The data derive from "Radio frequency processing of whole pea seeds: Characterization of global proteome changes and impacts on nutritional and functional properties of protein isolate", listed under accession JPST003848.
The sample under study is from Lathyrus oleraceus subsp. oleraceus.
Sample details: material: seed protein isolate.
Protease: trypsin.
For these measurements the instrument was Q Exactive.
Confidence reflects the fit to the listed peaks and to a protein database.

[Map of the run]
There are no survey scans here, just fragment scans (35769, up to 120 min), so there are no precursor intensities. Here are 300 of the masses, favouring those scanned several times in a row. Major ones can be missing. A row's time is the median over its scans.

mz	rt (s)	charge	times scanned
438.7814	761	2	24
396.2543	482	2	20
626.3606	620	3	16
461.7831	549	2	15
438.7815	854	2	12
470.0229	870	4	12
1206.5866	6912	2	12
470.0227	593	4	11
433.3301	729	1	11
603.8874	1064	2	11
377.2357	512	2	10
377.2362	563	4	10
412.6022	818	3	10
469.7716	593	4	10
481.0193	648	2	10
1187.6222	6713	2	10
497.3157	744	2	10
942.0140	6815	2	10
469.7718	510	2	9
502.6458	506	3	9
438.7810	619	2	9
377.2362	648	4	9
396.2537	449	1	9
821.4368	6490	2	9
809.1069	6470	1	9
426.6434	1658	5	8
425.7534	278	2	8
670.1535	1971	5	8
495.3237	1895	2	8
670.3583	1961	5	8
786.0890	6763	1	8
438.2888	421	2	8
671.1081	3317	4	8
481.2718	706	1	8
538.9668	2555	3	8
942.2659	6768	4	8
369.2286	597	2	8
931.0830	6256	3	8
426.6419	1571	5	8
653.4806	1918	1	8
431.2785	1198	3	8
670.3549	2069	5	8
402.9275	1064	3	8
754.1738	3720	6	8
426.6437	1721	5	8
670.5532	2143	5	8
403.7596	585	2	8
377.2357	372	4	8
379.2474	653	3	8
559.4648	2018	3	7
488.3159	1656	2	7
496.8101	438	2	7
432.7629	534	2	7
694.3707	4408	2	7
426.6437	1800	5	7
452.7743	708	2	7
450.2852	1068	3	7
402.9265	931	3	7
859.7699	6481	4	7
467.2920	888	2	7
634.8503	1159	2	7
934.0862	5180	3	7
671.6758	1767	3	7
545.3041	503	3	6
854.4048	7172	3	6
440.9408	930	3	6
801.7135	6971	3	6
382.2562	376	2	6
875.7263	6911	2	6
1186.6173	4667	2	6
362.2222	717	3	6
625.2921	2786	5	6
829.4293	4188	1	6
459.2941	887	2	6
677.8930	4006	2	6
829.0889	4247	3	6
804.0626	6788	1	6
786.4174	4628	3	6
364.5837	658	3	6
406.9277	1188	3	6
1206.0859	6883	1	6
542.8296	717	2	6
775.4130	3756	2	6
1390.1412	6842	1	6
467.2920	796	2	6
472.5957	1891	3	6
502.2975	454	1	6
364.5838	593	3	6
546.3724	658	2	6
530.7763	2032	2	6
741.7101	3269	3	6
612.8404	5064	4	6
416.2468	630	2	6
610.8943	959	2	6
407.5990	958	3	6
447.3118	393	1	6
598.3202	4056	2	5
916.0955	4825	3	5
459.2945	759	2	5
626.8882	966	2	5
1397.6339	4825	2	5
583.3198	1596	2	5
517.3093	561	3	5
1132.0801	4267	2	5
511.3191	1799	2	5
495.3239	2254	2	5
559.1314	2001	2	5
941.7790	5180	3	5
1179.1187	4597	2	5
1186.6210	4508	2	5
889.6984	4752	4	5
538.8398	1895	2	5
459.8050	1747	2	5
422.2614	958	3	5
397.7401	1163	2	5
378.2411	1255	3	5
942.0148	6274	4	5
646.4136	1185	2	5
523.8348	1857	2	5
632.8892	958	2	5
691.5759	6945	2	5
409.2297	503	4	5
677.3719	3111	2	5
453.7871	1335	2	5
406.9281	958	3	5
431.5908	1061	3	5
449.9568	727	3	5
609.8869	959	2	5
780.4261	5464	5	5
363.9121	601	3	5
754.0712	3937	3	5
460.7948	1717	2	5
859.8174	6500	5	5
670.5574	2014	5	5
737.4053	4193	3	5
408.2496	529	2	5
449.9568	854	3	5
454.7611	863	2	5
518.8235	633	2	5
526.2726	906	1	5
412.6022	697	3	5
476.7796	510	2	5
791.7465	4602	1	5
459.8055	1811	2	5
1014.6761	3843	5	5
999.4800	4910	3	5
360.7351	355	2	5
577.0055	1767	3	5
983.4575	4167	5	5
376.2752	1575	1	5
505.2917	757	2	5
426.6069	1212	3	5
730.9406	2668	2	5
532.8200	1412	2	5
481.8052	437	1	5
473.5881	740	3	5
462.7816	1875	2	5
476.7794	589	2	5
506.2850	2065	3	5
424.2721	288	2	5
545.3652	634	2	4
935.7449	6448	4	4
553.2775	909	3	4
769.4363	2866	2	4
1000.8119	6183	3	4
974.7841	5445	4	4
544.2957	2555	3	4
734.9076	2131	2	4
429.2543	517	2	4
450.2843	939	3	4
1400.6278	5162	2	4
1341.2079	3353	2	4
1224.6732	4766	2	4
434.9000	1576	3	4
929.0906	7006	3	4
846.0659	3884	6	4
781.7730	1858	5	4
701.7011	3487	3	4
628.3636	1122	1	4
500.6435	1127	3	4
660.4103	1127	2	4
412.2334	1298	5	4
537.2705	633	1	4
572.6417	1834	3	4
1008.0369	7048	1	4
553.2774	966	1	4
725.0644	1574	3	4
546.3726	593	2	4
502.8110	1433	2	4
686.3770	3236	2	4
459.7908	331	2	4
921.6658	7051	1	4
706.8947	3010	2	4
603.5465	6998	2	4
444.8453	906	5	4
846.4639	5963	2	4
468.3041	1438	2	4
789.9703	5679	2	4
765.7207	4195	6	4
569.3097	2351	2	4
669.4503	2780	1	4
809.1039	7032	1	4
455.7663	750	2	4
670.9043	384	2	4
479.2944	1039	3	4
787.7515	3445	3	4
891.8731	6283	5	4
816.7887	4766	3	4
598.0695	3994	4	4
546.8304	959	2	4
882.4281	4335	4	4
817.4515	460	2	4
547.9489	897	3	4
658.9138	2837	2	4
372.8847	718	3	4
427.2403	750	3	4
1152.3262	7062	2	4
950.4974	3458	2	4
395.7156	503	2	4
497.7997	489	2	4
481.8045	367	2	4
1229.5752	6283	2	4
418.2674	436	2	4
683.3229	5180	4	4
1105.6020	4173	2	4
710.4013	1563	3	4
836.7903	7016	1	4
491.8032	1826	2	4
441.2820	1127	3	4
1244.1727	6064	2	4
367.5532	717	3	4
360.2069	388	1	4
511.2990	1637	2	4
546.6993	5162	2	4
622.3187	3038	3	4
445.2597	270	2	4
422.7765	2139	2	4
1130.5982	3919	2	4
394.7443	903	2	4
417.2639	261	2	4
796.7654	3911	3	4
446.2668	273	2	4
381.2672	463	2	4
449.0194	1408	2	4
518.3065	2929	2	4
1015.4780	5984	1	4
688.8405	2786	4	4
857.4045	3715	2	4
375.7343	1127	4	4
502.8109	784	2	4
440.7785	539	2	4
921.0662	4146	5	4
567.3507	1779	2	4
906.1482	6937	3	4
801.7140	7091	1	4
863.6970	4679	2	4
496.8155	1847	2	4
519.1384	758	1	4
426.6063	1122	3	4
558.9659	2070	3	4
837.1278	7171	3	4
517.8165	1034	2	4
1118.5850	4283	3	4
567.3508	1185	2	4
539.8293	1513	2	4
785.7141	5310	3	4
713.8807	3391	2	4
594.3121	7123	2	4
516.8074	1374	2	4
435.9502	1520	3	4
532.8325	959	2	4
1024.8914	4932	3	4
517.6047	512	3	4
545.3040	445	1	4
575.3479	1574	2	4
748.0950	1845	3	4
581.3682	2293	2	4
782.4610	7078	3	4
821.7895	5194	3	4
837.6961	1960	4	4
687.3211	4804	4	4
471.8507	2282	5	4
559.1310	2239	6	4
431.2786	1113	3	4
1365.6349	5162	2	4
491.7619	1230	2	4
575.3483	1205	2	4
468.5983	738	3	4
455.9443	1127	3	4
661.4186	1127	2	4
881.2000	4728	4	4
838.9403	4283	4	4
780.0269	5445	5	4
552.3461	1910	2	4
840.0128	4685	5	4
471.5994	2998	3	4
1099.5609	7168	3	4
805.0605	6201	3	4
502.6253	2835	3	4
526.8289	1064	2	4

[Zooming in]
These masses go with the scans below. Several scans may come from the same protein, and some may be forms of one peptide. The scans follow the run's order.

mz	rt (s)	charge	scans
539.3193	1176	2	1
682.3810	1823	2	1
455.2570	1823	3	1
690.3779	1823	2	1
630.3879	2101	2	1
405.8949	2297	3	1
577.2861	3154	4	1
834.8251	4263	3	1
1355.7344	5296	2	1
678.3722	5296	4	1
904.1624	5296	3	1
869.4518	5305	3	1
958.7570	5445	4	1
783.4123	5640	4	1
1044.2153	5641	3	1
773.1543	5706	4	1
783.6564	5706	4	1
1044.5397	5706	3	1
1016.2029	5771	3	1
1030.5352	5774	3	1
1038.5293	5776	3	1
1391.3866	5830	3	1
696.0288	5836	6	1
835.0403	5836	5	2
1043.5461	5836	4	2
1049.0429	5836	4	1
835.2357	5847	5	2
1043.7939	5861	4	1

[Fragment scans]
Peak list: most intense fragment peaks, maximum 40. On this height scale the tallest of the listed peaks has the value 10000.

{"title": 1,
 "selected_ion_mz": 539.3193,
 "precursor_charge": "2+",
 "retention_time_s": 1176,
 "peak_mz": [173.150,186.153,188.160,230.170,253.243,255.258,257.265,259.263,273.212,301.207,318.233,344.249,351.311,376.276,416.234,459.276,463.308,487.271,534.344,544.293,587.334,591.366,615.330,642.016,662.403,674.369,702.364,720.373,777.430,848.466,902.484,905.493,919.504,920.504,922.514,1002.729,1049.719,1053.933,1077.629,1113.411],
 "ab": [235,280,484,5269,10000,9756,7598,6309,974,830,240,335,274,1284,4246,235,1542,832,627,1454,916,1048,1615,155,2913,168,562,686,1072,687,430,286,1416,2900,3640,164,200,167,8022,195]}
Rank 1: (+229.16)-ADAGASK(+229.16) 0.99
From: Eukaryotic translation initiation factor 5A (KIW84_055598, A0A9D4WW44)
Peak identities:
- 230.170: whole tag
- 273.212: a1
- 301.207: b1
- 376.276: y1
- 416.234: b2
- 459.276: a3
- 463.308: y2
- 487.271: b3
- 534.344: y3
- 544.293: b4
- 587.334: a5
- 591.366: y4
- 615.330: b5
- 662.403: y5
- 674.369: a6
- 702.364: b6
- 777.430: y6
- 1077.629: p

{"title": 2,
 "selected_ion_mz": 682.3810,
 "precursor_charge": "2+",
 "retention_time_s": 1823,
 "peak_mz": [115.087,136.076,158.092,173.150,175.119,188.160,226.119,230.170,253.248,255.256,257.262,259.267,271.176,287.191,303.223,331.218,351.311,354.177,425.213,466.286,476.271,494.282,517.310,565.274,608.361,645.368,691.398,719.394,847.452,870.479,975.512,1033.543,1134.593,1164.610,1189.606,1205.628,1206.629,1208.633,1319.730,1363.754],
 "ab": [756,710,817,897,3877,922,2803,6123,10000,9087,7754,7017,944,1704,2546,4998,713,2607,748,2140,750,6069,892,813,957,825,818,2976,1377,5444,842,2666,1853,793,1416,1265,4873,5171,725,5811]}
Rank 1: (+229.16)-TYPQQAGTIR 0.99
From: Eukaryotic translation initiation factor 5A (KIW84_055598, A0A9D4WW44)
Peak identities:
- 136.076: immonium Y
- 158.092: y1-NH3
- 175.119: y1
- 230.170: whole tag
- 271.176: y2-NH3
- 303.223: a1
- 331.218: b1
- 354.177: int PQQ
- 425.213: int PQQA
- 466.286: a2
- 476.271: b2-H2O
- 494.282: b2
- 517.310: y5
- 645.368: y6
- 691.398: a4
- 719.394: b4
- 847.452: b5
- 870.479: y8
- 975.512: b7
- 1033.543: y9
- 1363.754: p

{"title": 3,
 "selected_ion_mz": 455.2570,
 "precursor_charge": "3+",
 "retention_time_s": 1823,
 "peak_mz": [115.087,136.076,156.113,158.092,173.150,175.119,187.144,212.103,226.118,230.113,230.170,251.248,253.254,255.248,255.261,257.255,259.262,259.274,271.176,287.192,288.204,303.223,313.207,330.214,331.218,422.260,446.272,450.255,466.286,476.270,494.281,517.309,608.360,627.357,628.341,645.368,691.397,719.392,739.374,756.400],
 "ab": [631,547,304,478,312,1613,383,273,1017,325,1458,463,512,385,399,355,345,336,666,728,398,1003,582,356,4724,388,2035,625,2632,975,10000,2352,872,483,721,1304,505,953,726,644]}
Same neutral mass as scan 2, in a different charge state and at about the same time. Shared peaks include that scan's b1, b2, b4, y1, y5 and y6.
Rank 1: (+229.16)-TYPQQAGTIR 0.99
From: Eukaryotic translation initiation factor 5A (KIW84_055598, A0A9D4WW44)
Peak identities:
- 136.076: immonium Y
- 158.092: y1-NH3
- 175.119: y1
- 212.103: int AGT-H2O
- 226.118: int PQ
- 230.113: int AGT
- 230.170: whole tag
- 271.176: y2-NH3
- 288.204: y2
- 303.223: a1
- 331.218: b1
- 446.272: y4
- 466.286: a2
- 476.270: b2-H2O
- 494.281: b2
- 517.309: y5
- 627.357: y6-H2O
- 628.341: y6-NH3
- 645.368: y6
- 691.397: a4
- 719.392: b4
- 756.400: y7-NH3

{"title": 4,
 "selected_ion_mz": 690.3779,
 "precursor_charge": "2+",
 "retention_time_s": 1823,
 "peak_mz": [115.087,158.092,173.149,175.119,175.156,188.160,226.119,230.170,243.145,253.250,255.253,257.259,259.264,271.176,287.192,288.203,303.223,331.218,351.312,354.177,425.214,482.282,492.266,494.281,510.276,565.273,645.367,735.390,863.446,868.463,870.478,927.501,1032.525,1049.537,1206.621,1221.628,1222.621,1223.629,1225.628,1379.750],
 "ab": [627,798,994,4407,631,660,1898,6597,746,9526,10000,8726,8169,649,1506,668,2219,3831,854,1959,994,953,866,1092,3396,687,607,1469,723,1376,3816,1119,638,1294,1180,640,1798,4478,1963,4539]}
Rank 1: unidentified

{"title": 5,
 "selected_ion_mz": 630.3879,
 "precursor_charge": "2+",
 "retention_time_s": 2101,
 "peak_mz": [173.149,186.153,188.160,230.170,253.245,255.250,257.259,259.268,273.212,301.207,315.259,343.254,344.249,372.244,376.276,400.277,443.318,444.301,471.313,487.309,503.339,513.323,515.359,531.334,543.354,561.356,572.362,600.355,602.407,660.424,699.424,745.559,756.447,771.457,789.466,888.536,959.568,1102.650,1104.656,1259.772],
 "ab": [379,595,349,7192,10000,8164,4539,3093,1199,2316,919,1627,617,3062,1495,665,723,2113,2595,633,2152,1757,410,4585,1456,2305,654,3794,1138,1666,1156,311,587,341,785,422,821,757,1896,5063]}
Rank 1: (+229.16)-AAVEVGQK(+229.16) 0.99
From: RRM domain-containing protein (KIW84_024009, A0A9D4YEH8)
Peak identities:
- 230.170: whole tag
- 273.212: a1
- 301.207: b1
- 344.249: a2
- 372.244: b2
- 376.276: y1
- 443.318: a3
- 471.313: b3
- 487.309: y2-NH3
- 561.356: y3
- 572.362: a4
- 600.355: b4
- 660.424: y4
- 699.424: b5
- 756.447: b6
- 771.457: y5-H2O
- 789.466: y5
- 888.536: y6
- 959.568: y7
- 1259.772: p

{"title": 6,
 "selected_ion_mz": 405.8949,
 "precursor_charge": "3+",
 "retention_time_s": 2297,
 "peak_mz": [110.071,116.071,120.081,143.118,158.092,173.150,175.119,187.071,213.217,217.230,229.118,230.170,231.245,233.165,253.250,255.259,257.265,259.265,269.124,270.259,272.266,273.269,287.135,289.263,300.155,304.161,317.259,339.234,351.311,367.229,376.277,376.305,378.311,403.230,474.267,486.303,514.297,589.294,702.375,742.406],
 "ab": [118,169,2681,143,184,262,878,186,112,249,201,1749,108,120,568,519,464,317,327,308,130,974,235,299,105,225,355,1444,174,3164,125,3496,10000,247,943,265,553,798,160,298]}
Rank 1: (+229.16)-HFLDAVER 0.99
From: C3H1-type domain-containing protein (KIW84_061898, A0A9D5A4U1)
Peak identities:
- 110.071: immonium H
- 120.081: immonium F
- 158.092: y1-NH3
- 175.119: y1
- 230.170: whole tag
- 287.135: y2-NH3
- 300.155: int LDA
- 304.161: y2
- 339.234: a1
- 367.229: b1
- 403.230: y3
- 474.267: y4
- 486.303: a2
- 514.297: b2
- 589.294: y5
- 702.375: y6
- 742.406: b4

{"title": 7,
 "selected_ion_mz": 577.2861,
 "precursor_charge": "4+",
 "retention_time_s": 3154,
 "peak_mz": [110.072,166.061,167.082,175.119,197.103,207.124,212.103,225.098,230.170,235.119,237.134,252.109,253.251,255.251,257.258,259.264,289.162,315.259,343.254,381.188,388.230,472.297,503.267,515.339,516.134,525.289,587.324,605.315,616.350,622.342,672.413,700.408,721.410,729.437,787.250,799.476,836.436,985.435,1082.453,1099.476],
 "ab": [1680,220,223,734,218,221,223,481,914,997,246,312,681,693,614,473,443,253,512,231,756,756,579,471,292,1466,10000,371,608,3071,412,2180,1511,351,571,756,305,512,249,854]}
Rank 1: [+229.1629]-LEDIVPSSHNC[+45.9877]DVPHVNR 0.90
From: Eukaryotic translation initiation factor 5A (KIW84_055598, A0A9D4WW44)
Peak identities:
- 110.072: immonium H
- 175.119: y1
- 197.103: int SH-CO
- 207.124: int PH-CO
- 225.098: int SH
- 230.170: whole tag
- 235.119: int PH
- 237.134: int HV
- 252.109: int HN
- 289.162: y2
- 315.259: a1
- 343.254: b1
- 388.230: y3
- 472.297: b2
- 516.134: int HNC[+45.9877]D
- 525.289: y4
- 587.324: b3
- 605.315: y5-NH3
- 622.342: y5
- 672.413: a4
- 700.408: b4
- 721.410: y6
- 799.476: b5
- 836.436: y7
- 985.435: y8
- 1082.453: y9-NH3
- 1099.476: y9

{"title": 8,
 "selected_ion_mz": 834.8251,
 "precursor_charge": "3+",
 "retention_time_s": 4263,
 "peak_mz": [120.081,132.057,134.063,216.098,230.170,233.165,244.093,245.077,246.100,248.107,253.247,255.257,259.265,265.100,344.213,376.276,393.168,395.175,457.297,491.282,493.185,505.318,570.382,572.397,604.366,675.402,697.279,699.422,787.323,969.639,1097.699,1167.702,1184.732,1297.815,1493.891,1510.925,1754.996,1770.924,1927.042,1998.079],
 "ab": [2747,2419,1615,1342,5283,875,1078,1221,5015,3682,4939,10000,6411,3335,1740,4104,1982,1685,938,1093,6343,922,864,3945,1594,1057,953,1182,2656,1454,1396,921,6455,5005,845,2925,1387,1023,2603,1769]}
Rank 1: (+229.16)-DDLK(+229.16)LPTDDSLLTQIK(+229.16) 0.60; or anything else 0.40
From: Eukaryotic translation initiation factor 5A (KIW84_055598, A0A9D4WW44), if the peptide is right
Peak identities:
- 230.170: whole tag
- 376.276: y1

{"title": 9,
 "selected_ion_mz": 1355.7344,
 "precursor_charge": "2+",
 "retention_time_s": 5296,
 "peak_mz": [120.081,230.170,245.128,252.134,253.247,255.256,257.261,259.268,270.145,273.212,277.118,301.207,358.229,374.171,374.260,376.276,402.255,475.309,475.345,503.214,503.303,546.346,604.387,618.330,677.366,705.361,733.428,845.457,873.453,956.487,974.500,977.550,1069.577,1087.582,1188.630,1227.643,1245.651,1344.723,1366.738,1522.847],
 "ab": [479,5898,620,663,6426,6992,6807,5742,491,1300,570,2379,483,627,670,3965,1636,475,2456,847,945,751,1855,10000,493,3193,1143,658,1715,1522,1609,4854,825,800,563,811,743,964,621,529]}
Rank 1: (+229.16)-ATTDSPATLTGVIFEPFEEVK(+229.16) 0.99
From: Ferritin (KIW84_076769, A0A9D4W0Q4)
Peak identities:
- 120.081: immonium F
- 230.170: whole tag
- 245.128: int PF
- 252.134: int PAT-H2O
- 270.145: int PAT
- 273.212: a1
- 277.118: int FE
- 301.207: b1
- 374.171: int FEP
- 374.260: a2
- 376.276: y1
- 402.255: b2
- 475.309: a3
- 475.345: y2
- 503.214: int EPFE
- 503.303: b3
- 604.387: y3
- 618.330: b4
- 677.366: a5
- 705.361: b5
- 733.428: y4
- 845.457: a7
- 873.453: b7
- 956.487: b8-H2O
- 974.500: b8
- 977.550: y6
- 1069.577: b9-H2O
- 1087.582: b9
- 1188.630: b10
- 1227.643: b11-H2O
- 1245.651: b11
- 1344.723: b12
- 1366.738: y9
- 1522.847: y11

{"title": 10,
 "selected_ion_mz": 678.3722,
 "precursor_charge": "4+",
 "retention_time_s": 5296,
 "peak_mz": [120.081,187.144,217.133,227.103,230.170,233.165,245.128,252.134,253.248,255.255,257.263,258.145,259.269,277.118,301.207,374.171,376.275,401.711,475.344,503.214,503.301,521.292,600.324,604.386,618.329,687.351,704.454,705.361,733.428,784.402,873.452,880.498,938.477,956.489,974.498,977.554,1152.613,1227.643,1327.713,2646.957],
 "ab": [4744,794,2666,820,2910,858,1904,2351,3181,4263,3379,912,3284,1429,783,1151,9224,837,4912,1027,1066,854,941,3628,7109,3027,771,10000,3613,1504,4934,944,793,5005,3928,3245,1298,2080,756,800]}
Same neutral mass as scan 9, at another charge and at about the same time. The peaks in common include scan 9's b5, b7, b8, y1, y2, y3, y4 and y6.
Rank 1: (+229.16)-ATTDSPATLTGVIFEPFEEVK(+229.16) 0.99
From: Ferritin (KIW84_076769, A0A9D4W0Q4)
Peak identities:
- 120.081: immonium F
- 217.133: int PF-CO
- 227.103: int EP
- 230.170: whole tag
- 245.128: int PF
- 258.145: int TGV
- 277.118: int FE
- 301.207: b1
- 374.171: int FEP
- 376.275: y1
- 475.344: y2
- 503.214: int EPFE
- 503.301: b3
- 600.324: b4-H2O
- 604.386: y3
- 618.329: b4
- 687.351: b5-H2O
- 705.361: b5
- 733.428: y4
- 784.402: b6-H2O
- 873.452: b7
- 880.498: y5
- 956.489: b8-H2O
- 974.498: b8
- 977.554: y6
- 1227.643: b11-H2O

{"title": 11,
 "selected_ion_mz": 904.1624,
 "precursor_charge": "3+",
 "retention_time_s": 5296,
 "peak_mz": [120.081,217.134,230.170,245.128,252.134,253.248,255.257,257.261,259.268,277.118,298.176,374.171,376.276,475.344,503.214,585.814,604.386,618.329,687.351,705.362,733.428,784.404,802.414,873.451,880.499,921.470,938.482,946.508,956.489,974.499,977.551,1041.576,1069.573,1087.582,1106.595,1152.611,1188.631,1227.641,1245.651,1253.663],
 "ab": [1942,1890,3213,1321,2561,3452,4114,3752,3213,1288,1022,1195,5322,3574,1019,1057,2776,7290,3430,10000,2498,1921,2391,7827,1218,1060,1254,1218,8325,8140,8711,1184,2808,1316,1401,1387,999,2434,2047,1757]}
The same neutral mass as scan 10, at another charge and at about the same time. The peaks in common include scan 10's b7, b8, y1, y2, y3, y4, y5 and y6.
Rank 1: (+229.16)-ATTDSPATLTGVIFEPFEEVK(+229.16) 0.99
From: Ferritin (KIW84_076769, A0A9D4W0Q4)
Peak identities:
- 120.081: immonium F
- 217.134: int PF-CO
- 230.170: whole tag
- 245.128: int PF
- 277.118: int FE
- 374.171: int FEP
- 376.276: y1
- 475.344: y2
- 503.214: int EPFE
- 604.386: y3
- 618.329: b4
- 687.351: b5-H2O
- 705.362: b5
- 733.428: y4
- 784.404: b6-H2O
- 802.414: b6
- 873.451: b7
- 880.499: y5
- 946.508: y15-NH3++
- 956.489: b8-H2O
- 974.499: b8
- 977.551: y6
- 1069.573: b9-H2O
- 1087.582: b9
- 1106.595: y7
- 1188.631: b10
- 1227.641: b11-H2O
- 1245.651: b11
- 1253.663: y8

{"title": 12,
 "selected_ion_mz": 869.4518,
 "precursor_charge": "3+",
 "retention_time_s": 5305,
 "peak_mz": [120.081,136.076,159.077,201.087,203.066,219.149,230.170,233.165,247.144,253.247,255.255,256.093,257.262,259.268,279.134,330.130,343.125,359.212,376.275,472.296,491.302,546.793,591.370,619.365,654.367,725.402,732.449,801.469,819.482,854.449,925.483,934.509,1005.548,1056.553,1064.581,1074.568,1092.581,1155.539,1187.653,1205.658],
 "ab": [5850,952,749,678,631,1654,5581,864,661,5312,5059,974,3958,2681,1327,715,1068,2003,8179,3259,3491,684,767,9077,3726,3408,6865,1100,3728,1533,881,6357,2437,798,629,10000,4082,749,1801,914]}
Rank 1: (+229.16)-ELFLSDASLFVDDAEAYDK(+229.16) 0.99
From: C3H1-type domain-containing protein (KIW84_061898, A0A9D5A4U1)
Peak identities:
- 120.081: immonium F
- 136.076: immonium Y
- 159.077: int AS
- 201.087: int AE
- 203.066: int SD
- 219.149: int FV-CO
- 230.170: whole tag
- 247.144: int FV
- 330.130: int VDD
- 359.212: b1
- 376.275: y1
- 472.296: b2
- 491.302: y2
- 591.370: a3
- 619.365: b3
- 654.367: y3
- 725.402: y4
- 732.449: b4
- 801.469: b5-H2O
- 819.482: b5
- 854.449: y5
- 925.483: y6
- 934.509: b6
- 1005.548: b7
- 1064.581: a8
- 1074.568: b8-H2O
- 1092.581: b8
- 1155.539: y8
- 1187.653: b9-H2O
- 1205.658: b9

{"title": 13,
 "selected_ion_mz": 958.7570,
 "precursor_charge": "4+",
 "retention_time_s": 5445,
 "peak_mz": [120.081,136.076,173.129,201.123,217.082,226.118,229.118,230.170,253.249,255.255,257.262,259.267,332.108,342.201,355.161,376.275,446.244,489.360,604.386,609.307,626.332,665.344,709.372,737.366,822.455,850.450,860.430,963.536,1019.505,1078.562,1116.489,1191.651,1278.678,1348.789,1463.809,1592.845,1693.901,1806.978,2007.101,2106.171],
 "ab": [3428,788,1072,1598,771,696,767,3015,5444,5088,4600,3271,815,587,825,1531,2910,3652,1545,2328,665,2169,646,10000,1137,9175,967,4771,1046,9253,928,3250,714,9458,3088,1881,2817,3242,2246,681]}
Rank 1: (+229.16)-TDYQLIDISEDGFVSLLTEN(+0.98)GNTK(+229.16)DDLK(+229.16) 0.98
From: Eukaryotic translation initiation factor 5A (KIW84_055598, A0A9D4WW44)
Peak identities:
- 120.081: immonium F
- 136.076: immonium Y
- 173.129: int IS-CO
- 201.123: int IS
- 217.082: int SE
- 229.118: int ID
- 230.170: whole tag
- 332.108: int SED
- 342.201: int LID
- 376.275: y1
- 446.244: b2
- 489.360: y2
- 604.386: y3
- 609.307: b3
- 709.372: a4
- 737.366: b4
- 822.455: a5
- 850.450: b5
- 963.536: b6
- 1078.562: b7
- 1191.651: b8
- 1278.678: b9
- 1348.789: y8
- 1463.809: y9
- 1592.845: y10
- 1693.901: y11
- 1806.978: y12
- 2007.101: y14
- 2106.171: y15

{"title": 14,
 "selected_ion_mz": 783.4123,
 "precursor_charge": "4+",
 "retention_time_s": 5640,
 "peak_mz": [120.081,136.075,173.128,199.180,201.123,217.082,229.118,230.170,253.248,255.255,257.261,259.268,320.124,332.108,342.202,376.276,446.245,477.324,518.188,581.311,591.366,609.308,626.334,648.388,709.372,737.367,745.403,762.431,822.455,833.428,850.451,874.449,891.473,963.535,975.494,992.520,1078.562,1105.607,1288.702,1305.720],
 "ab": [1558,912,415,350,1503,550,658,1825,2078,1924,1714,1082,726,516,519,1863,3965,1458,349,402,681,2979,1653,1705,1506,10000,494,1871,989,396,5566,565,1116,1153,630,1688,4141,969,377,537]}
Against scan 13, this peptide measures about 701.38 Da lighter. The peaks in common include that scan's b2, b3, b4, b5, b6, b7 and y1. Shifted by that mass: scan 13's y9 to 762.431 (y5 here), y10 to 891.473 (y6 here), y11 to 992.520 (y7 here), y12 to 1105.607 (y8 here), y14 to 1305.720 (y10 here).
Rank 1: (+229.16)-TDYQLIDISEDGFVSLLTENGNTK(+229.16) 0.99
From: Eukaryotic translation initiation factor 5A (KIW84_055598, A0A9D4WW44)
Peak identities:
- 120.081: immonium F
- 136.075: immonium Y
- 173.128: int IS-CO
- 201.123: int IS
- 217.082: int SE
- 229.118: int ID
- 230.170: whole tag
- 320.124: int DGF
- 332.108: int SED
- 342.202: int LID
- 376.276: y1
- 446.245: b2
- 477.324: y2
- 581.311: a3
- 591.366: y3
- 609.308: b3
- 648.388: y4
- 709.372: a4
- 737.367: b4
- 745.403: y5-NH3
- 762.431: y5
- 822.455: a5
- 833.428: b5-NH3
- 850.451: b5
- 874.449: y6-NH3
- 891.473: y6
- 963.535: b6
- 975.494: y7-NH3
- 992.520: y7
- 1078.562: b7
- 1105.607: y8
- 1288.702: y10-NH3
- 1305.720: y10

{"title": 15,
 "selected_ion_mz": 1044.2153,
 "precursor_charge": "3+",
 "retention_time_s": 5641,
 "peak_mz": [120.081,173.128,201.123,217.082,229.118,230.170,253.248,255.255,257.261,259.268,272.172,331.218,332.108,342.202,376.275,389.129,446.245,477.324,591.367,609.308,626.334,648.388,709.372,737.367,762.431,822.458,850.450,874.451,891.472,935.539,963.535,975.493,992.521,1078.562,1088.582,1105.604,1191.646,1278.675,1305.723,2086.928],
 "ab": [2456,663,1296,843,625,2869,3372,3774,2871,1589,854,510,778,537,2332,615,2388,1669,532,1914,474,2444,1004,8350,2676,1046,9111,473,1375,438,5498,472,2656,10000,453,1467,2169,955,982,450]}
The same neutral mass as scan 14, in a different charge state and at about the same time. Recurring here: that scan's y2, y3, y4, y5, y6, y7, y8 and y10.
Rank 1: (+229.16)-TDYQLIDISEDGFVSLLTENGNTK(+229.16) 0.99
From: Eukaryotic translation initiation factor 5A (KIW84_055598, A0A9D4WW44)
Peak identities:
- 120.081: immonium F
- 173.128: int IS-CO
- 201.123: int IS
- 217.082: int SE
- 229.118: int ID
- 230.170: whole tag
- 331.218: b1
- 332.108: int SED
- 342.202: int LID
- 376.275: y1
- 389.129: int SEDG
- 446.245: b2
- 477.324: y2
- 591.367: y3
- 609.308: b3
- 648.388: y4
- 709.372: a4
- 737.367: b4
- 762.431: y5
- 822.458: a5
- 850.450: b5
- 874.451: y6-NH3
- 891.472: y6
- 935.539: a6
- 963.535: b6
- 975.493: y7-NH3
- 992.521: y7
- 1078.562: b7
- 1088.582: y8-NH3
- 1105.604: y8
- 1191.646: b8
- 1278.675: b9
- 1305.723: y10

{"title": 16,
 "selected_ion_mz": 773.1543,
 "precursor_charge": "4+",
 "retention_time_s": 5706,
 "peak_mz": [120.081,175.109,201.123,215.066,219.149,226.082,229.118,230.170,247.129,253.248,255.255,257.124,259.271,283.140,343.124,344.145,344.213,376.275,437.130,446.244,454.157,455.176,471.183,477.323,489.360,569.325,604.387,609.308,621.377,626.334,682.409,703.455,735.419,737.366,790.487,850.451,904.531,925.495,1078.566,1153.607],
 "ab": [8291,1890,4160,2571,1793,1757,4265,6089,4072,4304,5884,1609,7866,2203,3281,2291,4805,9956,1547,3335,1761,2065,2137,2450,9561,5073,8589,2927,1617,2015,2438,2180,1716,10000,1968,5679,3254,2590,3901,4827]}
Rank 1: (+229.16)-TDYQLIDISEDGFVSLLTDNGSTK(+229.16) 0.90
From: a variant or close relative of Eukaryotic translation initiation factor 5A (KIW84_055598, A0A9D4WW44)
Peak identities:
- 120.081: immonium F
- 230.170: whole tag
- 376.275: y1
- 446.244: b2
- 477.323: y2
- 609.308: b3
- 621.377: y4
- 735.419: y5
- 737.366: b4
- 850.451: b5
- 1078.566: b7

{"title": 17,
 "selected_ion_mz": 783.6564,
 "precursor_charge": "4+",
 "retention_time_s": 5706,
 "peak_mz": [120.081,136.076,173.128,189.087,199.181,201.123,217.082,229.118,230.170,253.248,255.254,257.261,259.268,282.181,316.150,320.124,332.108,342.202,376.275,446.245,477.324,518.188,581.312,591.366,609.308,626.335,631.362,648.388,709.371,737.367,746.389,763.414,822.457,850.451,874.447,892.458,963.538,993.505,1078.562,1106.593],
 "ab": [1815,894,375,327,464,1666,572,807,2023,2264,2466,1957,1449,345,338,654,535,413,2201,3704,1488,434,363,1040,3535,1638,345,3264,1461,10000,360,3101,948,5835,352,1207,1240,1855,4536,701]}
Compared with scan 15, the neutral mass is about 0.97 Da heavier. Shared peaks include that scan's b4, b5, b6, b7, y1, y2, y3 and y4. Moved by the same mass: scan 15's y5 to 763.414, y6 to 892.458, y7 to 993.505, y8 to 1106.593.
Rank 1: (+229.16)-TDYQLIDISEDGFVSLLTEN(+0.98)GNTK(+229.16) 0.99
From: Eukaryotic translation initiation factor 5A (KIW84_055598, A0A9D4WW44)
Peak identities:
- 120.081: immonium F
- 136.076: immonium Y
- 173.128: int IS-CO
- 189.087: int SE-CO
- 201.123: int IS
- 217.082: int SE
- 229.118: int ID
- 230.170: whole tag
- 316.150: int DIS
- 320.124: int DGF
- 332.108: int SED
- 342.202: int LID
- 376.275: y1
- 446.245: b2
- 477.324: y2
- 581.312: a3
- 591.366: y3
- 609.308: b3
- 631.362: y4-NH3
- 648.388: y4
- 709.371: a4
- 737.367: b4
- 746.389: y5-NH3
- 763.414: y5
- 822.457: a5
- 850.451: b5
- 874.447: y6-H2O
- 892.458: y6
- 963.538: b6
- 993.505: y7
- 1078.562: b7
- 1106.593: y8

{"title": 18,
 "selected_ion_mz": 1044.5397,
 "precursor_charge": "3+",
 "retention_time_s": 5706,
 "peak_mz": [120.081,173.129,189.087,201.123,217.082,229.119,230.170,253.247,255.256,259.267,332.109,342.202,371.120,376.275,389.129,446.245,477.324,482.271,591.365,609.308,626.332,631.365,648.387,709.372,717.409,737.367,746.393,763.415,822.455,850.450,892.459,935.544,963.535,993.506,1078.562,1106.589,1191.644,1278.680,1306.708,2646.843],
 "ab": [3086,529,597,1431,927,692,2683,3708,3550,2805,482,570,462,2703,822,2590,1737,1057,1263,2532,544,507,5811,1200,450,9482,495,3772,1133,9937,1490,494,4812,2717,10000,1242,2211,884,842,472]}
The same neutral mass as scan 17, at another charge and at about the same time. The peaks in common include scan 17's y1, y2, y3, y4, y5, y6, y7 and y8.
Rank 1: (+229.16)-TDYQLIDISEDGFVSLLTEN(+0.98)GNTK(+229.16) 0.99
From: Eukaryotic translation initiation factor 5A (KIW84_055598, A0A9D4WW44)
Peak identities:
- 120.081: immonium F
- 173.129: int IS-CO
- 189.087: int SE-CO
- 201.123: int IS
- 217.082: int SE
- 229.119: int ID
- 230.170: whole tag
- 332.109: int SED
- 342.202: int LID
- 376.275: y1
- 389.129: int SEDG
- 446.245: b2
- 477.324: y2
- 591.365: y3
- 609.308: b3
- 631.365: y4-NH3
- 648.387: y4
- 709.372: a4
- 737.367: b4
- 746.393: y5-NH3
- 763.415: y5
- 822.455: a5
- 850.450: b5
- 892.459: y6
- 935.544: a6
- 963.535: b6
- 993.506: y7
- 1078.562: b7
- 1106.589: y8
- 1191.644: b8
- 1278.680: b9
- 1306.708: y10

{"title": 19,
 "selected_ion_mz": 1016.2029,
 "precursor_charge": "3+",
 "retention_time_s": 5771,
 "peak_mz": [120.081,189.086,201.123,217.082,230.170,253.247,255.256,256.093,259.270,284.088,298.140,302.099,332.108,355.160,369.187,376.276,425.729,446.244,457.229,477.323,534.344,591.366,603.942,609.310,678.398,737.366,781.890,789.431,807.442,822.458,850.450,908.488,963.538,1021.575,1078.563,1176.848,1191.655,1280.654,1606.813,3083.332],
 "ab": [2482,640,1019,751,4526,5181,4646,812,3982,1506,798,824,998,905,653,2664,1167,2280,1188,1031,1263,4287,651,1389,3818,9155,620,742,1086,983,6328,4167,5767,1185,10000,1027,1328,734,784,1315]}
Rank 1: (+229.16)-TDYQLIDISEDGFVSLLTESGGTK(+229.16) 0.99
From: a variant or close relative of Eukaryotic translation initiation factor 5A (KIW84_055598, A0A9D4WW44)
Peak identities:
- 120.081: immonium F
- 189.086: int SE-CO
- 201.123: int IS
- 217.082: int SE
- 230.170: whole tag
- 284.088: int EDG-H2O
- 302.099: int EDG
- 332.108: int SED
- 376.276: y1
- 446.244: b2
- 477.323: y2
- 534.344: y3
- 591.366: y4
- 609.310: b3
- 678.398: y5
- 737.366: b4
- 789.431: y6-H2O
- 807.442: y6
- 822.458: a5
- 850.450: b5
- 908.488: y7
- 963.538: b6
- 1021.575: y8
- 1078.563: b7
- 1191.655: b8

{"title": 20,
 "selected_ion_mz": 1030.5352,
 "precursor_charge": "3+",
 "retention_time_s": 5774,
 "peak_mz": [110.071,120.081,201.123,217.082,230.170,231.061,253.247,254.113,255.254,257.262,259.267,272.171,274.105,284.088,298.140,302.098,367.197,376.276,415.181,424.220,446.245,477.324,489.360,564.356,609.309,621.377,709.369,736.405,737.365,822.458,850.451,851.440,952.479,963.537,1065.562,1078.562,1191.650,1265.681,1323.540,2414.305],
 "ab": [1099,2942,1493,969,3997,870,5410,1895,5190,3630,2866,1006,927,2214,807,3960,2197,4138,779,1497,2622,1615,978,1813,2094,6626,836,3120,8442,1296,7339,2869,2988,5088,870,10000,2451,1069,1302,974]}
Same neutral mass as scan 16, in a different charge state. Shared peaks include scan 16's b2, b3, b4, b5, b7, y1, y2 and y4.
Rank 1: (+229.16)-TDYQLIDISEDGFVSLLTDNGSTK(+229.16) 0.85; or (+229.16)-TDYQLIDISEDGFVSLLTNDGSTK(+229.16) 0.05
These differ by one swap of neighbours.
From: a variant or close relative of Eukaryotic translation initiation factor 5A (KIW84_055598, A0A9D4WW44)
Peak identities (best match):
- 120.081: immonium F
- 201.123: int IS
- 217.082: int SE
- 230.170: whole tag
- 284.088: int EDG-H2O
- 302.098: int EDG
- 376.276: y1
- 446.245: b2
- 477.324: y2
- 564.356: y3
- 609.309: b3
- 621.377: y4
- 709.369: a4
- 737.365: b4
- 822.458: a5
- 850.451: b5
- 963.537: b6
- 1078.562: b7
- 1191.650: b8

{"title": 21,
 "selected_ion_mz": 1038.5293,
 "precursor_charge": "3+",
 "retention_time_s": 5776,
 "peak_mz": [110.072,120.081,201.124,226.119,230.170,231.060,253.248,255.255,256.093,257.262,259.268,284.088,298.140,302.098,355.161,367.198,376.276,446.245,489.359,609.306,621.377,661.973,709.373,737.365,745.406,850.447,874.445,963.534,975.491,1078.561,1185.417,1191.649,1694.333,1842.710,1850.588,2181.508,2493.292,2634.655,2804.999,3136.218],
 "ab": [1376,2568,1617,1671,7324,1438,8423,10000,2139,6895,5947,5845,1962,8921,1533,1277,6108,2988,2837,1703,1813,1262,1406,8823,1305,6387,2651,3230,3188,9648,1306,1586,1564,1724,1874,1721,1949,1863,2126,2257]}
Rank 1: (+229.16)-TDYQLIDISEDGFVSLLTEN(-17.03)GNTK(+229.16) 0.20; or (+229.16)-TDYQLIDISEDGFVSLLTENGN(-17.03)TK(+229.16) 0.20; or anything else 0.60
The fragments leave the site open.
From: Eukaryotic translation initiation factor 5A (KIW84_055598, A0A9D4WW44), if the peptide is right
Peak identities (best match):
- 120.081: immonium F
- 230.170: whole tag
- 284.088: int EN(-17.03)G
- 302.098: int EDG
- 376.276: y1
- 446.245: b2
- 609.306: b3
- 709.373: a4
- 737.365: b4
- 745.406: y5
- 850.447: b5
- 874.445: y6
- 963.534: b6
- 975.491: y7
- 1078.561: b7
- 1191.649: b8

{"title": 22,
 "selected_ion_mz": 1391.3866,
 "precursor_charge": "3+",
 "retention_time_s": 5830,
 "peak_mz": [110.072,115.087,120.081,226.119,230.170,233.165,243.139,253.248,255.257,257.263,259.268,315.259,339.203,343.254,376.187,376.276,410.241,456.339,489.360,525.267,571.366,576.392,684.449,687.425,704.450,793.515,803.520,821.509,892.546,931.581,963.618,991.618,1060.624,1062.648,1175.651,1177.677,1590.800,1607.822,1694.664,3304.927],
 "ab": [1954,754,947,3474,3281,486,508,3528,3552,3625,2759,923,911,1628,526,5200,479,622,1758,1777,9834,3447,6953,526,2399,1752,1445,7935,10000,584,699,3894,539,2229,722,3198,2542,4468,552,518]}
Rank 1: (+229.16)-LLN(+0.98)LHAVADSNNDPQLADFIESEFLDEQVQSIK(+229.16) 0.99
From: Ferritin (KIW84_076769, A0A9D4W0Q4)
Peak identities:
- 110.072: immonium H
- 120.081: immonium F
- 226.119: int PQ
- 230.170: whole tag
- 315.259: a1
- 339.203: int PQL
- 343.254: b1
- 376.187: int DFI
- 376.276: y1
- 410.241: int PQLA
- 456.339: b2
- 489.360: y2
- 525.267: int PQLAD
- 571.366: b3
- 576.392: y3
- 684.449: b4
- 687.425: y4-NH3
- 704.450: y4
- 793.515: a5
- 803.520: y5
- 821.509: b5
- 892.546: b6
- 931.581: y6
- 963.618: a7
- 991.618: b7
- 1060.624: y7
- 1062.648: b8
- 1175.651: y8
- 1177.677: b9
- 1590.800: b13-NH3
- 1607.822: b13

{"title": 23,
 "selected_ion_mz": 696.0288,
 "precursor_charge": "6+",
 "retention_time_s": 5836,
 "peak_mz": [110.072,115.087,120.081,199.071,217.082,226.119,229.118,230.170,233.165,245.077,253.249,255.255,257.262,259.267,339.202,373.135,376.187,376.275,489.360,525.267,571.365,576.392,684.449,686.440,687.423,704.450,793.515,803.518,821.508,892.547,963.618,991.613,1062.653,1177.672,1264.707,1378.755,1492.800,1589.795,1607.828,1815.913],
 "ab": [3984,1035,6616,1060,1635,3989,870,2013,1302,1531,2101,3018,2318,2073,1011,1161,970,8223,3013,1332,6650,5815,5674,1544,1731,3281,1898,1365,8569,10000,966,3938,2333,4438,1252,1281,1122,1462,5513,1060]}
Compared with scan 22, this peptide measures about 1.01 Da lighter. Shared peaks include that scan's y1, y2, y3, y4 and y5.
Rank 1: (+229.16)-LLNLHAVADSNNDPQLADFIESEFLDEQVQSIK(+229.16) 0.60; or anything else 0.40
From: Ferritin (KIW84_076769, A0A9D4W0Q4), if the peptide is right
Peak identities:
- 110.072: immonium H
- 120.081: immonium F
- 230.170: whole tag
- 339.202: int PQL
- 373.135: int DEQ
- 376.187: int DFI
- 376.275: y1
- 489.360: y2
- 525.267: int PQLAD
- 576.392: y3
- 686.440: y4-H2O
- 687.423: y4-NH3
- 704.450: y4
- 803.518: y5

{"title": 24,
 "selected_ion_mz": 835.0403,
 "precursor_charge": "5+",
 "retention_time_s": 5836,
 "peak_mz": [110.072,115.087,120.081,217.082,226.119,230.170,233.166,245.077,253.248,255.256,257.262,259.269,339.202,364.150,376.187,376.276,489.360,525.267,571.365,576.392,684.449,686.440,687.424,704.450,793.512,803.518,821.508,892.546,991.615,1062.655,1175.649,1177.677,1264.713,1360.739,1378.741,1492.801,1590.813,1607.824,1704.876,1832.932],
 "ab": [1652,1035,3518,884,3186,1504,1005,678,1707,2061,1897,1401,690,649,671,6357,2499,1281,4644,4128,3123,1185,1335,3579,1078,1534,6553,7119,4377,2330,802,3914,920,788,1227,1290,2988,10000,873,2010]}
Against scan 22, this peptide measures about 0.97 Da lighter. Shared peaks include that scan's y1, y2, y3, y4, y5 and y8.
Rank 1: (+229.16)-LLNLHAVADSNNDPQLADFIESEFLDEQVQSIK(+229.16) 0.60; or anything else 0.40
From: Ferritin (KIW84_076769, A0A9D4W0Q4), if the peptide is right
Peak identities:
- 110.072: immonium H
- 120.081: immonium F
- 230.170: whole tag
- 339.202: int PQL
- 364.150: int SEF
- 376.187: int DFI
- 376.276: y1
- 489.360: y2
- 525.267: int PQLAD
- 576.392: y3
- 686.440: y4-H2O
- 687.424: y4-NH3
- 704.450: y4
- 803.518: y5
- 1175.649: y8
- 1360.739: b11-NH3

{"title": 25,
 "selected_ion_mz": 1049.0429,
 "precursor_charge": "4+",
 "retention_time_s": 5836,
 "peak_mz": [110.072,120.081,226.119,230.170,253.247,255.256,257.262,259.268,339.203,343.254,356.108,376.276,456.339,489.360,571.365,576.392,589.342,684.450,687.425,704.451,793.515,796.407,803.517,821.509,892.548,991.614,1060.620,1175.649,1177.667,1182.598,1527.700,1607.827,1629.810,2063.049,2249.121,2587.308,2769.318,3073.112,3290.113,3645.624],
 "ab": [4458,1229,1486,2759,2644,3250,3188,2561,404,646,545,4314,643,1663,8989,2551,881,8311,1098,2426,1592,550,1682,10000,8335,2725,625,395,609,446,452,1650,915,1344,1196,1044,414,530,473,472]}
Rank 1: (+229.16)-LLNLHAVADSNNDPQLADFIESEFLDEQVQSIK(+229.16) with a sodium ion in place of a proton (+21.982 Da); the site is not settled 0.40; or anything else 0.60
From: Ferritin (KIW84_076769, A0A9D4W0Q4), if the peptide is right
Peak identities:
- 110.072: immonium H
- 120.081: immonium F
- 230.170: whole tag
- 339.203: int PQL
- 343.254: b1
- 376.276: y1
- 456.339: b2
- 489.360: y2
- 576.392: y3
- 687.425: y4-NH3
- 704.451: y4
- 803.517: y5
- 1060.620: y7
- 1175.649: y8
- 2063.049: y15
- 2249.121: y17
- 2587.308: y20

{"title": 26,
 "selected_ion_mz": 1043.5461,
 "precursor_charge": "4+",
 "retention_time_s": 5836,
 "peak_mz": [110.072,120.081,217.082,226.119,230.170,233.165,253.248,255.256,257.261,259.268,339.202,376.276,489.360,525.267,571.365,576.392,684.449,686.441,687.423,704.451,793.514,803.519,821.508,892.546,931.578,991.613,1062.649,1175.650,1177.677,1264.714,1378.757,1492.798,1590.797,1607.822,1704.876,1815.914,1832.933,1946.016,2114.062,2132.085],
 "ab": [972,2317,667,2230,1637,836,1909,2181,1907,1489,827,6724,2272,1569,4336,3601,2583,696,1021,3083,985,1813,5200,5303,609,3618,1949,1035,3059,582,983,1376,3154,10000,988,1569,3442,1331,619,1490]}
Relative to scan 22, the neutral mass is about 0.98 Da lighter. The peaks in common include that scan's y1, y2, y3, y4, y5, y6 and y8.
Rank 1: (+229.16)-LLNLHAVADSNNDPQLADFIESEFLDEQVQSIK(+229.16) 0.60; or anything else 0.40
From: Ferritin (KIW84_076769, A0A9D4W0Q4), if the peptide is right
Peak identities:
- 110.072: immonium H
- 120.081: immonium F
- 230.170: whole tag
- 339.202: int PQL
- 376.276: y1
- 489.360: y2
- 525.267: int PQLAD
- 576.392: y3
- 686.441: y4-H2O
- 687.423: y4-NH3
- 704.451: y4
- 803.519: y5
- 931.578: y6
- 1175.650: y8
- 2114.062: b18-NH3

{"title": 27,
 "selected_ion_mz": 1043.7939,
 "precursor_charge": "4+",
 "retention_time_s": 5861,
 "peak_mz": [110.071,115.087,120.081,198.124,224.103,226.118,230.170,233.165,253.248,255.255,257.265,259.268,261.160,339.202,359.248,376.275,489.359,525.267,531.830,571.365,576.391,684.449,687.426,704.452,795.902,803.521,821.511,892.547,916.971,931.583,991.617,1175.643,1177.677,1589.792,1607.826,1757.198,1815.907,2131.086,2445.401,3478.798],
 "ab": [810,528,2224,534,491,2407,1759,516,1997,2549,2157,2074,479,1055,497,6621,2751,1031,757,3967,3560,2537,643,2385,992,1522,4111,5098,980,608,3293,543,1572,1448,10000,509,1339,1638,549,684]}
The same neutral mass as scan 22, in a different charge state. Shared peaks include that scan's b13, y1, y2, y3, y4, y5, y6 and y8.
Rank 1: (+229.16)-LLN(+0.98)LHAVADSNNDPQLADFIESEFLDEQVQSIK(+229.16) 0.95
From: Ferritin (KIW84_076769, A0A9D4W0Q4)
Peak identities:
- 110.071: immonium H
- 120.081: immonium F
- 198.124: int PQ-CO
- 226.118: int PQ
- 230.170: whole tag
- 233.165: int FI-CO
- 261.160: int FI
- 339.202: int PQL
- 359.248: y1-NH3
- 376.275: y1
- 489.359: y2
- 525.267: int PQLAD
- 531.830: b8++
- 571.365: b3
- 576.391: y3
- 684.449: b4
- 687.426: y4-NH3
- 704.452: y4
- 795.902: b13-NH3++
- 803.521: y5
- 821.511: b5
- 892.547: b6
- 916.971: b15++
- 931.583: y6
- 991.617: b7
- 1175.643: y8
- 1177.677: b9
- 1607.826: b13
- 1815.907: b15-NH3

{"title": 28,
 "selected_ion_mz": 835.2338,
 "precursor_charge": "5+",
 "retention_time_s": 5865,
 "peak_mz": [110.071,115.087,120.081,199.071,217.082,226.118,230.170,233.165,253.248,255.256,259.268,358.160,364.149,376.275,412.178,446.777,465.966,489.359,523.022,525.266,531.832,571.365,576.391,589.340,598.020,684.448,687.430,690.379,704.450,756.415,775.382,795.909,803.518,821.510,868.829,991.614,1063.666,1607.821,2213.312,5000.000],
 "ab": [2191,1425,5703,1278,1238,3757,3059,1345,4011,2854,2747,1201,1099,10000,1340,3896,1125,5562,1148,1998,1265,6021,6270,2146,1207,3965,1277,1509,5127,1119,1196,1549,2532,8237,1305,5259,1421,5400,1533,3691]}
The same neutral mass as scan 22, at another charge. Recurring here: scan 22's b5, b7, b13, y1, y2, y3, y4 and y5.
Rank 1: (+229.16)-LLN(+0.98)LHAVADSNNDPQLADFIESEFLDEQVQSIK(+229.16) 0.85; or anything else 0.15
From: Ferritin (KIW84_076769, A0A9D4W0Q4)
Peak identities:
- 110.071: immonium H
- 120.081: immonium F
- 199.071: int ES-H2O
- 217.082: int ES
- 226.118: int PQ
- 230.170: whole tag
- 358.160: int LDE
- 364.149: int SEF
- 376.275: y1
- 446.777: b6++
- 489.359: y2
- 525.266: int PQLAD
- 531.832: b8++
- 571.365: b3
- 576.391: y3
- 589.340: b9++
- 684.448: b4
- 687.430: y4-NH3
- 704.450: y4
- 803.518: y5
- 821.510: b5
- 991.614: b7
- 1607.821: b13

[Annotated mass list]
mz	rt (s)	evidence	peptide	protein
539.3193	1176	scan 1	(+229.16)-ADAGASK(+229.16)	Eukaryotic translation initiation factor 5A (A0A9D4WW44)
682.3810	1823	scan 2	(+229.16)-TYPQQAGTIR	Eukaryotic translation initiation factor 5A (A0A9D4WW44)
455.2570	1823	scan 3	(+229.16)-TYPQQAGTIR	Eukaryotic translation initiation factor 5A (A0A9D4WW44)
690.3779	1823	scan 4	not assigned	-
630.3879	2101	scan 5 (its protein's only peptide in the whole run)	(+229.16)-AAVEVGQK(+229.16)	RRM domain-containing protein (A0A9D4YEH8) (rests on one peptide)
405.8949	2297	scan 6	(+229.16)-HFLDAVER	C3H1-type domain-containing protein (A0A9D5A4U1)
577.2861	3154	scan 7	[+229.1629]-LEDIVPSSHNC[+45.9877]DVPHVNR	Eukaryotic translation initiation factor 5A (A0A9D4WW44)
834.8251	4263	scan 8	(+229.16)-DDLK(+229.16)LPTDDSLLTQIK(+229.16) (uncertain)	Eukaryotic translation initiation factor 5A (A0A9D4WW44), if the peptide is right
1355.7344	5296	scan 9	(+229.16)-ATTDSPATLTGVIFEPFEEVK(+229.16)	Ferritin (A0A9D4W0Q4)
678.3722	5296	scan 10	(+229.16)-ATTDSPATLTGVIFEPFEEVK(+229.16)	Ferritin (A0A9D4W0Q4)
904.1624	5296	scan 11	(+229.16)-ATTDSPATLTGVIFEPFEEVK(+229.16)	Ferritin (A0A9D4W0Q4)
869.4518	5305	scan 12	(+229.16)-ELFLSDASLFVDDAEAYDK(+229.16)	C3H1-type domain-containing protein (A0A9D5A4U1)
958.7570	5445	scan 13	(+229.16)-TDYQLIDISEDGFVSLLTEN(+0.98)GNTK(+229.16)DDLK(+229.16)	Eukaryotic translation initiation factor 5A (A0A9D4WW44)
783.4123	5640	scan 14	(+229.16)-TDYQLIDISEDGFVSLLTENGNTK(+229.16)	Eukaryotic translation initiation factor 5A (A0A9D4WW44)
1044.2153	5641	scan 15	(+229.16)-TDYQLIDISEDGFVSLLTENGNTK(+229.16)	Eukaryotic translation initiation factor 5A (A0A9D4WW44)
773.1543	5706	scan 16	(+229.16)-TDYQLIDISEDGFVSLLTDNGSTK(+229.16)	a variant or close relative of Eukaryotic translation initiation factor 5A (A0A9D4WW44)
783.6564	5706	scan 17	(+229.16)-TDYQLIDISEDGFVSLLTEN(+0.98)GNTK(+229.16)	Eukaryotic translation initiation factor 5A (A0A9D4WW44)
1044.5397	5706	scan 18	(+229.16)-TDYQLIDISEDGFVSLLTEN(+0.98)GNTK(+229.16)	Eukaryotic translation initiation factor 5A (A0A9D4WW44)
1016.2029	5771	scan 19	(+229.16)-TDYQLIDISEDGFVSLLTESGGTK(+229.16)	a variant or close relative of Eukaryotic translation initiation factor 5A (A0A9D4WW44)
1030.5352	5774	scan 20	(+229.16)-TDYQLIDISEDGFVSLLTDNGSTK(+229.16)	a variant or close relative of Eukaryotic translation initiation factor 5A (A0A9D4WW44)
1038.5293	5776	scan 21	(+229.16)-TDYQLIDISEDGFVSLLTEN(-17.03)GNTK(+229.16) (only a guess)	Eukaryotic translation initiation factor 5A (A0A9D4WW44), if the peptide is right
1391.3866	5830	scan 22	(+229.16)-LLN(+0.98)LHAVADSNNDPQLADFIESEFLDEQVQSIK(+229.16)	Ferritin (A0A9D4W0Q4)
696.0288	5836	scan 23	(+229.16)-LLNLHAVADSNNDPQLADFIESEFLDEQVQSIK(+229.16) (uncertain)	Ferritin (A0A9D4W0Q4), if the peptide is right
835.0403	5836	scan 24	(+229.16)-LLNLHAVADSNNDPQLADFIESEFLDEQVQSIK(+229.16) (uncertain)	Ferritin (A0A9D4W0Q4), if the peptide is right
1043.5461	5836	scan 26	(+229.16)-LLNLHAVADSNNDPQLADFIESEFLDEQVQSIK(+229.16) (uncertain)	Ferritin (A0A9D4W0Q4), if the peptide is right
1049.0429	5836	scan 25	(+229.16)-LLNLHAVADSNNDPQLADFIESEFLDEQVQSIK(+229.16) with a sodium ion in place of a proton (+21.982 Da); the site is not settled (only a guess)	Ferritin (A0A9D4W0Q4), if the peptide is right
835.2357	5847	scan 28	(+229.16)-LLN(+0.98)LHAVADSNNDPQLADFIESEFLDEQVQSIK(+229.16)	Ferritin (A0A9D4W0Q4)
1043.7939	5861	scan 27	(+229.16)-LLN(+0.98)LHAVADSNNDPQLADFIESEFLDEQVQSIK(+229.16)	Ferritin (A0A9D4W0Q4)

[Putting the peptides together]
- Scans 1, 2, 3, 7, 13, 14, 15, 16, 17, 18, 19 and 20: 7 peptides of Eukaryotic translation initiation factor 5A (KIW84_055598, A0A9D4WW44) or of its close relatives. Scans 8 and 21 may belong here too.
- Scans 6 and 12: 2 peptides of C3H1-type domain-containing protein (KIW84_061898, A0A9D5A4U1). These scans cover residues 164-171 and 270-288 of its 358 residues.
- Scans 9, 10, 11, 22, 27 and 28: 2 peptides of Ferritin (KIW84_076769, A0A9D4W0Q4). These scans cover residues 46-66 and 190-222 of its 250 residues. Scans 23, 24, 25 and 26 may belong here too.